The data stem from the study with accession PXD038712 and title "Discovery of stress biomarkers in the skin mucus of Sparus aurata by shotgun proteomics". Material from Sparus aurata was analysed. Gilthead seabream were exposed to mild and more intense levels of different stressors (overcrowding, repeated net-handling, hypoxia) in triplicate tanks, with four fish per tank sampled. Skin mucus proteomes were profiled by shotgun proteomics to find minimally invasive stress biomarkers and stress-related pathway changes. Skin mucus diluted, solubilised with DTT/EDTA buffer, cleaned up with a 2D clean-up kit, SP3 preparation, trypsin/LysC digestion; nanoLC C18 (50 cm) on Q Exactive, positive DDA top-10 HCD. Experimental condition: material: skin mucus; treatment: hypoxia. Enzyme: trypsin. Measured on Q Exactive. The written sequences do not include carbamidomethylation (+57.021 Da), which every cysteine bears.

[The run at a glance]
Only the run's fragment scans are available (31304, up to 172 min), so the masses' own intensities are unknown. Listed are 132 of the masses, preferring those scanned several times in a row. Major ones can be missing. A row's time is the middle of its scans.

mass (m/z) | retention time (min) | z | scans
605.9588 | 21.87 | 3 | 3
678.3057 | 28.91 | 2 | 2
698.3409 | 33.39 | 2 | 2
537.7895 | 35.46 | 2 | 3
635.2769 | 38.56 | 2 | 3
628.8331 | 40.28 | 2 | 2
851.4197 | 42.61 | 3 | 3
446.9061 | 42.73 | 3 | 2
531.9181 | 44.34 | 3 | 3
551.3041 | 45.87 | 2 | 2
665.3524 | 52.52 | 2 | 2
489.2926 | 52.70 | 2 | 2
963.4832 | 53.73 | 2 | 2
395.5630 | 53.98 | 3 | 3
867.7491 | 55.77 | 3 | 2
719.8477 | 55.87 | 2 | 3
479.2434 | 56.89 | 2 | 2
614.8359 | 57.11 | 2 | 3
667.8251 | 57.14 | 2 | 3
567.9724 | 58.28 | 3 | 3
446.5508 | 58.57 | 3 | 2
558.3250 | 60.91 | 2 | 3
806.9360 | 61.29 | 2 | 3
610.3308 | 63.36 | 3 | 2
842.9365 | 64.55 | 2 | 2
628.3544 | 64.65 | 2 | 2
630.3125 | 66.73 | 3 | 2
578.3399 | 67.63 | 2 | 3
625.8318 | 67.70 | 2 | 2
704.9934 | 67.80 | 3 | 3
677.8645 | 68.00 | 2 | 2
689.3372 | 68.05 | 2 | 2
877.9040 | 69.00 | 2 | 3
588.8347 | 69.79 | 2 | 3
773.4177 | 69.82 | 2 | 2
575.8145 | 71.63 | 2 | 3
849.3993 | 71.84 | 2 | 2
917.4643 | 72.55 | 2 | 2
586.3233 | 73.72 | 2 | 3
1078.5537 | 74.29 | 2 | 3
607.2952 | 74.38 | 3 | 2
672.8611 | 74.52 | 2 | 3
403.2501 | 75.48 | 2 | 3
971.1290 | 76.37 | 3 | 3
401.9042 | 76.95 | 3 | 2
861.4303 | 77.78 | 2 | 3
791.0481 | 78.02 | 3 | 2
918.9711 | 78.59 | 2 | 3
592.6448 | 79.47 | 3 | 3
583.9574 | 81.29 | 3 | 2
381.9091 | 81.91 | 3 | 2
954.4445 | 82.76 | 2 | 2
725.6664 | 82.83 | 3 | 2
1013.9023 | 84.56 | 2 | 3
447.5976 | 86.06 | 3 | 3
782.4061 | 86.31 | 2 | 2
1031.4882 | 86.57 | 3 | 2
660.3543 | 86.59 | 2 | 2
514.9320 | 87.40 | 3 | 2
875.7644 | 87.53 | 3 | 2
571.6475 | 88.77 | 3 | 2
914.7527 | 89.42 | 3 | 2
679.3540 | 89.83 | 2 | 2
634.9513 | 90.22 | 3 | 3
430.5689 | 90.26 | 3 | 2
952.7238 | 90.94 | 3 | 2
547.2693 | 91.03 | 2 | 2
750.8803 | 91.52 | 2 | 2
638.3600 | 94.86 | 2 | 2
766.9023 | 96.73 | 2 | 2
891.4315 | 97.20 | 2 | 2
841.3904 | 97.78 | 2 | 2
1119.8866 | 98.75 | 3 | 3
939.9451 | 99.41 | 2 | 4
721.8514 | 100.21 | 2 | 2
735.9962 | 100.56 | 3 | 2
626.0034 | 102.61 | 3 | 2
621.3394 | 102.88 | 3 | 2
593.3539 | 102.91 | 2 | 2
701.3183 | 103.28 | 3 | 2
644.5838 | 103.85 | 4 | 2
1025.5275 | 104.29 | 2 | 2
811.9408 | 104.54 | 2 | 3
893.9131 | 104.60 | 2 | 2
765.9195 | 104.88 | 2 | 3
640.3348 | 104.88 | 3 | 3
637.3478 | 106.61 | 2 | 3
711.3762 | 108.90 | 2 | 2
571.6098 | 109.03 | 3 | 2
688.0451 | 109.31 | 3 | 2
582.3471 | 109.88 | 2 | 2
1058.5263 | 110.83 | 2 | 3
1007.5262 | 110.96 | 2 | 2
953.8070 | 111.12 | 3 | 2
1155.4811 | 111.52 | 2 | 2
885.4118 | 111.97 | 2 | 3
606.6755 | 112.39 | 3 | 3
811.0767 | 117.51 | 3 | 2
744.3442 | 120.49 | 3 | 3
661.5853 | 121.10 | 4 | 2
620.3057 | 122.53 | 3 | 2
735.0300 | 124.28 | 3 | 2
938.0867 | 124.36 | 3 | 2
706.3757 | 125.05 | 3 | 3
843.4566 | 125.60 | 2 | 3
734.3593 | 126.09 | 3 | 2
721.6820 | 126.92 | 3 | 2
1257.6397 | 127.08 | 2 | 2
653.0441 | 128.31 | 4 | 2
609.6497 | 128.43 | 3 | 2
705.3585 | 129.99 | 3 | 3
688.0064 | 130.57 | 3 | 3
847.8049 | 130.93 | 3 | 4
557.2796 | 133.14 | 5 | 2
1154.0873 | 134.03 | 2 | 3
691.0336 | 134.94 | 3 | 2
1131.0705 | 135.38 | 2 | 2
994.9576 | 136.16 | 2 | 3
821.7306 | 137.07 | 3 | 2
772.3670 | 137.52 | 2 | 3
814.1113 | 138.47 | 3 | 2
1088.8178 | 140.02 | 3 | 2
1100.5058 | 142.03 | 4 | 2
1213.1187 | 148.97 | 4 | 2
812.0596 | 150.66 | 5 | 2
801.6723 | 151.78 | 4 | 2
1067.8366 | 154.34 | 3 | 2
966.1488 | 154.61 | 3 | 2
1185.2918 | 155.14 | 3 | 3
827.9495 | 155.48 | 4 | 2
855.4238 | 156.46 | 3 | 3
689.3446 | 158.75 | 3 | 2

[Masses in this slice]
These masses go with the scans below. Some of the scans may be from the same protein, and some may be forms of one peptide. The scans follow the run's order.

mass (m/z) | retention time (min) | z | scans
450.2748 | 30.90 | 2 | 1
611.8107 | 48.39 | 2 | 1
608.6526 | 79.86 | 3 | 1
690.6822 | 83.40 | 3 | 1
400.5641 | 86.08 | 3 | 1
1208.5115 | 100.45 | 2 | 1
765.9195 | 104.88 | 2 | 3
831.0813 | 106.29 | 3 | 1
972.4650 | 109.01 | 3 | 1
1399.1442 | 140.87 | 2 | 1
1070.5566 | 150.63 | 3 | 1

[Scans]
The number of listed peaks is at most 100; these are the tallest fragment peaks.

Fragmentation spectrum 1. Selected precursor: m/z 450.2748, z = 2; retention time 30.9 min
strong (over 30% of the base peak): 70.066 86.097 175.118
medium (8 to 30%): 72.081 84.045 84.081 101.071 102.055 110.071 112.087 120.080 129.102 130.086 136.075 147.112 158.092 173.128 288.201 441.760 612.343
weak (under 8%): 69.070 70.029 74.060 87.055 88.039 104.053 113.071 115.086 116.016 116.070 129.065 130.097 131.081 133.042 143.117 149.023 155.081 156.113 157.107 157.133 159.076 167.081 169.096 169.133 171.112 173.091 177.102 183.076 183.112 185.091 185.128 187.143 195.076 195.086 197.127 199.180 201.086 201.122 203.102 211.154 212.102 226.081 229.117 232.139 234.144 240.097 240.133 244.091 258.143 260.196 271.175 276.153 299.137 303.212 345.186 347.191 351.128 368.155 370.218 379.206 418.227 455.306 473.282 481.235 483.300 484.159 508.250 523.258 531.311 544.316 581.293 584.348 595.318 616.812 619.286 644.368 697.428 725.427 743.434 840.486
Fragment matches:
* 86.097 = immonium L/I
* 175.118 = y1+
* 288.201 = y2+
* 72.081 = immonium V
* 441.760 = precursor-NH3++
* 612.343 = b5+
* 84.045 = immonium E-H2O
* 102.055 = immonium E
* 112.087 = immonium R-NH3
* 158.092 = y1-NH3+
* 584.348 = a5+
* 87.055 = immonium N
* 743.434 = y6+
* 483.300 = b4+
* 595.318 = b5-NH3+
* 271.175 = y2-NH3+
* 157.107 = y1-H2O+
* 725.427 = b6+
* 644.368 = y5+
* 455.306 = a4+
* 697.428 = a6+
* 370.218 = b3+
Suggested sequence: RVNLELR (0.99)

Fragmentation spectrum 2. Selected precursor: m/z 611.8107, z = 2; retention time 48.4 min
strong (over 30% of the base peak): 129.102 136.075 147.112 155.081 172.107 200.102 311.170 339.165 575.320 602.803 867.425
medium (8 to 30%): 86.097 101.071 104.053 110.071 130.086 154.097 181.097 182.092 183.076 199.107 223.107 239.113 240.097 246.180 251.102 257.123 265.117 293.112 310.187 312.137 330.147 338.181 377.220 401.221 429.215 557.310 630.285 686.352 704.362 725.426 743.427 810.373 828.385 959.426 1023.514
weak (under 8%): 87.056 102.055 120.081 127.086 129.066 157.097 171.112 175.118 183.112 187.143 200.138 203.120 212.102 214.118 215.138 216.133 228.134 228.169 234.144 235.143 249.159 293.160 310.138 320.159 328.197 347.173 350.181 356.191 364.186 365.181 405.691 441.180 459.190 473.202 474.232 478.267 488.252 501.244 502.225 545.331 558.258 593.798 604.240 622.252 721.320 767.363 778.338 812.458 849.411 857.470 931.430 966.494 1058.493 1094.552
Fragment matches:
* 575.320 = y5+
* 129.102 = y1-H2O+
* 867.425 = y7+
* 147.112 = y1+
* 602.803 = precursor-H2O++
* 136.075 = immonium Y
* 172.107 = a2+
* 200.102 = b2+
* 339.165 = b4-NH3+
* 1023.514 = y9+
* 130.086 = y1-NH3+
* 182.092 = b2-H2O+
* 246.180 = y2+
* 104.053 = immonium M
* 101.071 = a1+
* 704.362 = y6+
* 183.076 = b2-NH3+
* 630.285 = b6-H2O+
* 293.112 = int YE
* 338.181 = b4-H2O+
* 330.147 = int PTM
* 429.215 = int PTMV
* 257.123 = b3+
* 686.352 = y6-H2O+
* 239.113 = b3-H2O+
* 377.220 = y3+
* 959.426 = b9-H2O+
* 199.107 = int PT
* 828.385 = b8-H2O+
* 312.137 = int PTM-H2O
* 181.097 = int PT-H2O
* 265.117 = int YE-CO
* 240.097 = b3-NH3+
* 557.310 = y5-H2O+
* 501.244 = b5-H2O+
* 228.134 = int AGV
* 478.267 = y4+
* 1094.552 = y10+
* 328.197 = a4+
* 171.112 = int PT-CO
* 966.494 = y8+
* 502.225 = b5-NH3+
* 157.097 = int GV
* 356.191 = b4+
* 102.055 = immonium E
* 1058.493 = b10-H2O+
* 129.066 = int AG
* 849.411 = y7-H2O+
* 228.169 = y2-H2O+
* 459.190 = int EPTM
* 320.159 = int GVY
Suggested sequence: QAGVYEPTMVK (0.99)
Probably mixed in: SYLNPTPTVTK/2 at m/z 610.83, with b2+ 251.102, b3+ 364.186, y5+ 545.331, y7+ 743.427, y8+ 857.470

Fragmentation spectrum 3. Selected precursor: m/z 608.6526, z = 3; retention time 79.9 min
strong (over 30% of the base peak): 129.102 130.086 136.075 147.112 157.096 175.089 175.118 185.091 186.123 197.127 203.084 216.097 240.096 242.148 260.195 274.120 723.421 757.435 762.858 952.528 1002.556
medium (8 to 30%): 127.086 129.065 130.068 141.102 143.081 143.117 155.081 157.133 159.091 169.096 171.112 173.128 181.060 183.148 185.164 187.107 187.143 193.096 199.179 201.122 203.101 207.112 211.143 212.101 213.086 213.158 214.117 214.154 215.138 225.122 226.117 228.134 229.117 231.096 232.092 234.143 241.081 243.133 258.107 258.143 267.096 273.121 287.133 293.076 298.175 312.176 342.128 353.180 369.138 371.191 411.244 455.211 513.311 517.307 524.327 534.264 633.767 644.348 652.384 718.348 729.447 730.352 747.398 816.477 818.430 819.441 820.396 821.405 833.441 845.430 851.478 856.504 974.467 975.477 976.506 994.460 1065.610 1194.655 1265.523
Fragment matches:
* 175.118 = y1+
* 175.089 = a2+
* 203.084 = b2+
* 952.528 = y8+
* 274.120 = b3+
* 723.421 = y6+
* 851.478 = y7+
* 1065.610 = y9+
* 312.176 = y2+
* 652.384 = y5+
* 524.327 = y4+
* 411.244 = y3+
* 1194.655 = y10+
Suggested sequence: MAAVEQELTQAQLVHR (0.99)

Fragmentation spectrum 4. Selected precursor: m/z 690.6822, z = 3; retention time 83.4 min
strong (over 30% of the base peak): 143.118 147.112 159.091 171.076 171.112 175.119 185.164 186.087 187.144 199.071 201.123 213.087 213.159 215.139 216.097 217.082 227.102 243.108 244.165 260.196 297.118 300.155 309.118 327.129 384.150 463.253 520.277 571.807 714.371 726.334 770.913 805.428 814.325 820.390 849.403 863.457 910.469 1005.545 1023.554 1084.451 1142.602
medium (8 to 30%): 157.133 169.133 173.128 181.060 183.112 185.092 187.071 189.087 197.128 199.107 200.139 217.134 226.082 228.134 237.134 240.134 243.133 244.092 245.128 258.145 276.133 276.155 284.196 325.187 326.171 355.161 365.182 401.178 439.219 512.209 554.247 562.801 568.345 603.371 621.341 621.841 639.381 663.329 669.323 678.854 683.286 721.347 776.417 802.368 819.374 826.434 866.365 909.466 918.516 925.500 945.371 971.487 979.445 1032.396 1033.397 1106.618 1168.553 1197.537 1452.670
Fragment matches:
* 147.112 = y1+
* 300.155 = int IAD
* 327.129 = b3-H2O+
* 714.371 = y13++
* 1005.545 = y9+
* 571.807 = y10++
* 863.457 = y16++
* 1142.602 = y10+
* 260.196 = y2+
* 199.071 = b2-H2O+
* 770.913 = y14++
* 187.144 = y3++
* 217.082 = b2+
* 384.150 = b4-H2O+
* 805.428 = y7+
* 189.087 = a2+
* 918.516 = y8+
* 401.178 = int SQGQ
* 621.841 = y11++ isotope
* 621.341 = y11++
* 562.801 = y10-H2O++
* 826.434 = y15-NH3++
* 603.371 = y5+
* 678.854 = y12++
* 512.209 = b5-H2O+
Suggested sequence: ESQGQIADVHSLSDTELIK (0.99)
Probably mixed in: VLAVNQENEQMMEDYEK/3 at m/z 690.65, with b2+ 213.159, y2+ 276.155, b3+ 284.196, y3+ 439.219, y4+ 554.247, y5+ 683.286, y6+ 814.325, y7+ 945.371

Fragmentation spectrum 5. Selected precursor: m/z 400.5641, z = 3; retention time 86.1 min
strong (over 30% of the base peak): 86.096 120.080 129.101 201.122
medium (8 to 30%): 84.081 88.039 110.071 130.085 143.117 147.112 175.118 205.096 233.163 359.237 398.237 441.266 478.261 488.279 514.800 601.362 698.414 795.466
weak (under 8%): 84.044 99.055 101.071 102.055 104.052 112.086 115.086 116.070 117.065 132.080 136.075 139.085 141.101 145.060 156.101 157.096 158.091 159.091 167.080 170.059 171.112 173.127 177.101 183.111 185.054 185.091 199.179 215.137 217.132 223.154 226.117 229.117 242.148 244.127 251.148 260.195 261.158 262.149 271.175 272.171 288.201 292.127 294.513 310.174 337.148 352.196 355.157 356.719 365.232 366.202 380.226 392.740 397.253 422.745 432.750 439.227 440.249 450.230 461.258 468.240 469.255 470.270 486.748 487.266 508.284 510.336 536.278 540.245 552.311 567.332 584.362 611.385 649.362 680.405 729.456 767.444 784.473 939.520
Fragment matches:
* 86.096 = immonium L/I
* 120.080 = immonium F
* 129.101 = y1-H2O+
* 84.081 = immonium K-NH3
* 398.237 = y7++
* 233.163 = a2+
* 147.112 = y1+
* 110.071 = immonium H
* 698.414 = y6+
* 130.085 = y1-NH3+
* 795.466 = y7+
* 260.195 = y2+
* 397.253 = y3+
* 536.278 = int PSTLH
* 611.385 = y5+
* 649.362 = int PSTLHL
* 939.520 = y9+
* 261.158 = b2+
* 352.196 = int TLH
* 510.336 = y4+
* 292.127 = int FGS
* 432.750 = y8-H2O++
* 680.405 = y6-H2O+
* 439.227 = int STLH
* 461.258 = y9-H2O++
* 380.226 = y3-NH3+
Suggested sequence: LFGSPSTLHLK (0.99)
Probably mixed in: DLEDKLEALR/3 at m/z 401.22, with y1+ 175.118, b2+ 229.117, y2+ 288.201, y3+ 359.237, y4+ 488.279, y5+ 601.362, y6+ 729.456

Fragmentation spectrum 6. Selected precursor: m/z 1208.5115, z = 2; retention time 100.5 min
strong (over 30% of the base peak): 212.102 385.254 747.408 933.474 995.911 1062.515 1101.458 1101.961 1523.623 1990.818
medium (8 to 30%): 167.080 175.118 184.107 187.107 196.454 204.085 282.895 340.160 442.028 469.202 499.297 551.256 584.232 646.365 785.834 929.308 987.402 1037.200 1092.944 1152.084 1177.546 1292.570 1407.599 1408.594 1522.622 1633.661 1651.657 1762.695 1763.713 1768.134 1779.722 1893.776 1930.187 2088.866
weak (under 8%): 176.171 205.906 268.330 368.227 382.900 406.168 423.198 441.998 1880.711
Fragment matches:
* 1101.961 = y19++ isotope
* 995.911 = y17++
* 212.102 = int PN
* 385.254 = y3+
* 1101.458 = y19++
* 1990.818 = y17+
* 933.474 = y8+
* 1062.515 = y9+
* 1523.623 = y13+ isotope
* 747.408 = y6+
* 1522.622 = y13+
* 1408.594 = y12+ isotope
* 987.402 = y17-NH3++
* 1407.599 = y12+
* 1651.657 = y14+
* 499.297 = y4+
* 1292.570 = y11+
* 175.118 = y1+
* 340.160 = int PNQ
* 1177.546 = y10+
* 1092.944 = y19-NH3++
* 1779.722 = y15+
* 551.256 = int PNPNQ
* 646.365 = y5+
* 1763.713 = y15-NH3+ isotope
* 1893.776 = y16+
* 184.107 = int PN-CO
* 187.107 = a2+
* 1762.695 = y15-NH3+
* 469.202 = int PNQE
* 1633.661 = y14-H2O+
* 584.232 = int PNQED
* 423.198 = int PNPN
* 368.227 = y3-NH3+
Suggested sequence: DVPNPNQEDDDDEGETFNPLR (0.99)

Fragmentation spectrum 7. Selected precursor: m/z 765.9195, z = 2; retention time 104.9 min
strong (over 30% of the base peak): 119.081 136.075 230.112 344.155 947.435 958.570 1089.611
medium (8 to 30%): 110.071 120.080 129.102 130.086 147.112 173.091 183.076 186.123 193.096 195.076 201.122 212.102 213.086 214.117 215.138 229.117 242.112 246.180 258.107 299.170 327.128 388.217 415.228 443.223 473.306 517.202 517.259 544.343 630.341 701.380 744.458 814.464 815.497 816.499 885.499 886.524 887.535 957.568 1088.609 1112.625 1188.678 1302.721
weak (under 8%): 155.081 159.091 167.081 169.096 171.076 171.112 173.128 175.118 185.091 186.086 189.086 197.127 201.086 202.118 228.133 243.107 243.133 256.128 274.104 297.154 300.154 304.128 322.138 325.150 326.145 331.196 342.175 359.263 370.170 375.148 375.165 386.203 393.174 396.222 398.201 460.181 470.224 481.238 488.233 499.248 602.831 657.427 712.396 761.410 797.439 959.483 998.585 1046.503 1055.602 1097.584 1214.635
Fragment matches:
* 230.112 = b2+
* 344.155 = b3+
* 443.223 = b4+
* 957.568 = y10+
* 147.112 = y1+
* 212.102 = b2-H2O+
* 886.524 = y9+
* 415.228 = a4+
* 1088.609 = y11+
* 544.343 = y5+
* 129.102 = y1-H2O+
* 214.117 = int AAA
* 744.458 = y7+
* 815.497 = y8+
* 473.306 = y4+
* 327.128 = b3-NH3+
* 130.086 = y1-NH3+
* 213.086 = b2-NH3+
* 299.170 = int IAN
* 246.180 = y2+
* 202.118 = a2+
* 657.427 = y6+
* 342.175 = int QNV
* 326.145 = b3-H2O+
* 359.263 = y3+
* 386.203 = int SIAN
Suggested sequence: TQNVMAAASIANIVK (0.99)

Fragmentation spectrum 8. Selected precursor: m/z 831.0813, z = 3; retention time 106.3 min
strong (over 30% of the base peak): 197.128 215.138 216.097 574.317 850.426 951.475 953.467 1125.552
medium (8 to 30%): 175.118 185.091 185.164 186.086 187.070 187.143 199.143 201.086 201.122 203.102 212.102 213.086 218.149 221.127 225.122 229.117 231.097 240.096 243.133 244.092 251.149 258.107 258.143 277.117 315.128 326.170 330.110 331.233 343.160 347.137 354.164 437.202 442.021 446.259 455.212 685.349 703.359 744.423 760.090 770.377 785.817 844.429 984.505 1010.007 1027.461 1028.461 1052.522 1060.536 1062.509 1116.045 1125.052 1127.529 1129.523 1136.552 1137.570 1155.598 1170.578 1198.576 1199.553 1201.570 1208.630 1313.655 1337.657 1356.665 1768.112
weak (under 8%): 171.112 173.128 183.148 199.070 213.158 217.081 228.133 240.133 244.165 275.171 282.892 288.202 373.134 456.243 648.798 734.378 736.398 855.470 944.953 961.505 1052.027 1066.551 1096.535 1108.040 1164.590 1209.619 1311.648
Fragment matches:
* 215.138 = a2+
* 1125.552 = y21++ isotope
* 574.317 = y6+
* 850.426 = y8+
* 951.475 = y9+
* 953.467 = y18++
* 703.359 = y7+
* 243.133 = b2+
* 331.233 = y3+
* 1136.552 = y11+
* 1125.052 = y21++
* 225.122 = b2-H2O+
* 1060.536 = y20++
* 213.086 = int ET-H2O
* 218.149 = y2+
* 1208.630 = b11-H2O+
* 231.097 = int ET
* 1062.509 = y10-NH3+
* 1010.007 = y19++
* 186.086 = int GQ
* 244.092 = int GAD
* 201.086 = int AE
* 1337.657 = b12-H2O+
* 1116.045 = y21-H2O++
* 446.259 = y4+
* 455.212 = b4-H2O+
* 1155.598 = b10+
* 187.070 = int EG
* 685.349 = y7-H2O+
* 343.160 = int LND
* 201.122 = y2-NH3+
* 277.117 = int FE
* 315.128 = int EGQ
* 203.102 = int ET-CO
* 258.107 = int AEG
* 240.096 = int AEG-H2O
* 354.164 = b3-H2O+
* 229.117 = int DL
* 944.953 = y18-NH3++
* 373.134 = int EGAD
* 1066.551 = b9-H2O+
* 228.133 = int LN
Suggested sequence: EIETLNDRLAAEGQTFEGADLAK (0.99)

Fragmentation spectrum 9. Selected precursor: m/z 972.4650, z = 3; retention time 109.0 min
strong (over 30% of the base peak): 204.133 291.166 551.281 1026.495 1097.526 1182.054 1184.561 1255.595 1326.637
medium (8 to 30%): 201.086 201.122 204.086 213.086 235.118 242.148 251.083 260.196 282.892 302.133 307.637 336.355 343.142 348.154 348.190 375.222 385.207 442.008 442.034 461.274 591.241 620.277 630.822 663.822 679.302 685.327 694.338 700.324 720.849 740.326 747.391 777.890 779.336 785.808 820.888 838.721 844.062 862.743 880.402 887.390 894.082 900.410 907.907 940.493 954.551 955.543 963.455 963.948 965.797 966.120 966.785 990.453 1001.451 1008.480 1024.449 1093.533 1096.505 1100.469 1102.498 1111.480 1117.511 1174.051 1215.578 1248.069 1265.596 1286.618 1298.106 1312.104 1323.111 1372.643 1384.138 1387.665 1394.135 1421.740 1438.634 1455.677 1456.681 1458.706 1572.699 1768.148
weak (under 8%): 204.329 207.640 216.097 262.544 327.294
Fragment matches: nothing assigned
Suggested sequence: unknown

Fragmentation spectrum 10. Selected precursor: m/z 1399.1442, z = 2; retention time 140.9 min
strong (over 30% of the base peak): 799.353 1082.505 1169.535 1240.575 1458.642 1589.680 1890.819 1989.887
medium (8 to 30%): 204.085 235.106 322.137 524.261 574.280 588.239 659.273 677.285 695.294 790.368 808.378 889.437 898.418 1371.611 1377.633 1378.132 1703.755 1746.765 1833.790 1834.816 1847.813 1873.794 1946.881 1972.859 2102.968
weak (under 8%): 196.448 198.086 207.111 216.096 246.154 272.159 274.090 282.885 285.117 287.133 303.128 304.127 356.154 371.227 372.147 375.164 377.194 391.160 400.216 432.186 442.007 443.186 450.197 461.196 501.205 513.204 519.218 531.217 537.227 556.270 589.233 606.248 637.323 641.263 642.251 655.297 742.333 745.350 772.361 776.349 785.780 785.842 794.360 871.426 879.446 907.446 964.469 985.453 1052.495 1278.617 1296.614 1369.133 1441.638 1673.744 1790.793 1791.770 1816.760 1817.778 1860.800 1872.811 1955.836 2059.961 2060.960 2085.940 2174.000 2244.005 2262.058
Fragment matches: nothing assigned
Suggested sequence: unidentified

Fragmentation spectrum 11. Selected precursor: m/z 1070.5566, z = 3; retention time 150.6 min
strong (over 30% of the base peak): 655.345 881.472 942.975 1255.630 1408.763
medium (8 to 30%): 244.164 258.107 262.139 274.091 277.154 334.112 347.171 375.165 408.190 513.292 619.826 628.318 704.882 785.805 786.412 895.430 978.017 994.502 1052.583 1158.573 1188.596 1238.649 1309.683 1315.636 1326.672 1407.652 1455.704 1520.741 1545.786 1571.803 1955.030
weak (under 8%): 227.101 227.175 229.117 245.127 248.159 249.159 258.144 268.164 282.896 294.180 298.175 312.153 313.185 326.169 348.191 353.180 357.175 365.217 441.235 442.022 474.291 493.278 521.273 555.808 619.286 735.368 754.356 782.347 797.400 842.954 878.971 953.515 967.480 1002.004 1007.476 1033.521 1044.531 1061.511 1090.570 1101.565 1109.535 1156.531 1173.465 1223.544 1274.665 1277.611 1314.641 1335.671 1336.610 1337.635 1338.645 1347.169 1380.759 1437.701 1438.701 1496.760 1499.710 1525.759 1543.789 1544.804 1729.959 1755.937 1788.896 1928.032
Fragment matches:
* 1255.630 = y11+
* 655.345 = b12++
* 881.472 = y7+
* 1408.763 = b13+
* 1309.683 = b12+
* 1326.672 = y12+
* 619.826 = b11++
* 704.882 = b13++
* 1571.803 = b14+
* 1238.649 = b11+
* 628.318 = y11++
* 978.017 = b18++
* 408.190 = int YPF
* 513.292 = b4+
* 786.412 = b14++
* 1052.583 = b9+
* 262.139 = y2+
* 375.165 = int PGGY
* 1158.573 = y10+
* 277.154 = int YL
* 258.107 = int GEA
* 1955.030 = b18+
* 245.127 = int PF
* 474.291 = y4+
* 953.515 = b8+
* 735.368 = int PFYLVD
* 521.273 = int PFYL
* 1380.759 = a13+
* 441.235 = y7++
* 1438.701 = y13-NH3+ isotope
* 1755.937 = b16+
* 229.117 = int EV
* 1437.701 = y13-NH3+
* 619.286 = int PGGYPF
* 842.954 = b15++
* 1101.565 = y9+
* 1525.759 = y14+
* 357.175 = int VGEA
* 1044.531 = y8+
* 313.185 = int LAQ
* 249.159 = int YL-CO
* 348.191 = int YLA
Suggested sequence: RLGWPLTEVGEAVYLAQAPGGYPFYLVDK (0.99)

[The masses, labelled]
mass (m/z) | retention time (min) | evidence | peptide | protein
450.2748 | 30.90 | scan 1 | RVNLELR | Acidic leucine-rich nuclear phosphoprotein 32 family member (A0A671UQS4)
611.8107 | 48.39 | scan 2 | QAGVYEPTMVK | TCP1
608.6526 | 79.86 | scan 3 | MAAVEQELTQAQLVHR | Ribosome binding protein 1b (A0A671V3Q8)
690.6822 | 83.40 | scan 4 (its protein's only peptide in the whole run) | ESQGQIADVHSLSDTELIK | trim65 (rests on one peptide)
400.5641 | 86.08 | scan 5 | LFGSPSTLHLK | TBCC
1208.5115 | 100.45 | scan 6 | DVPNPNQEDDDDEGETFNPLR | NCBP1
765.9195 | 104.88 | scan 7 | TQNVMAAASIANIVK | TCP1
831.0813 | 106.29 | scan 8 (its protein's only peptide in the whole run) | EIETLNDRLAAEGQTFEGADLAK | WDR37 (rests on one peptide)
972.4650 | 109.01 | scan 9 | unknown | -
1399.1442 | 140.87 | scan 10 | unknown | -
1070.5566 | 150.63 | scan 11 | RLGWPLTEVGEAVYLAQAPGGYPFYLVDK | GLOD4

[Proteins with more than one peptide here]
- Scans 2 and 7: 2 peptides of T-complex protein 1 subunit alpha (TCP1, A0A671UZ95). These scans cover residues 22-36 and 503-513 of its 558 residues.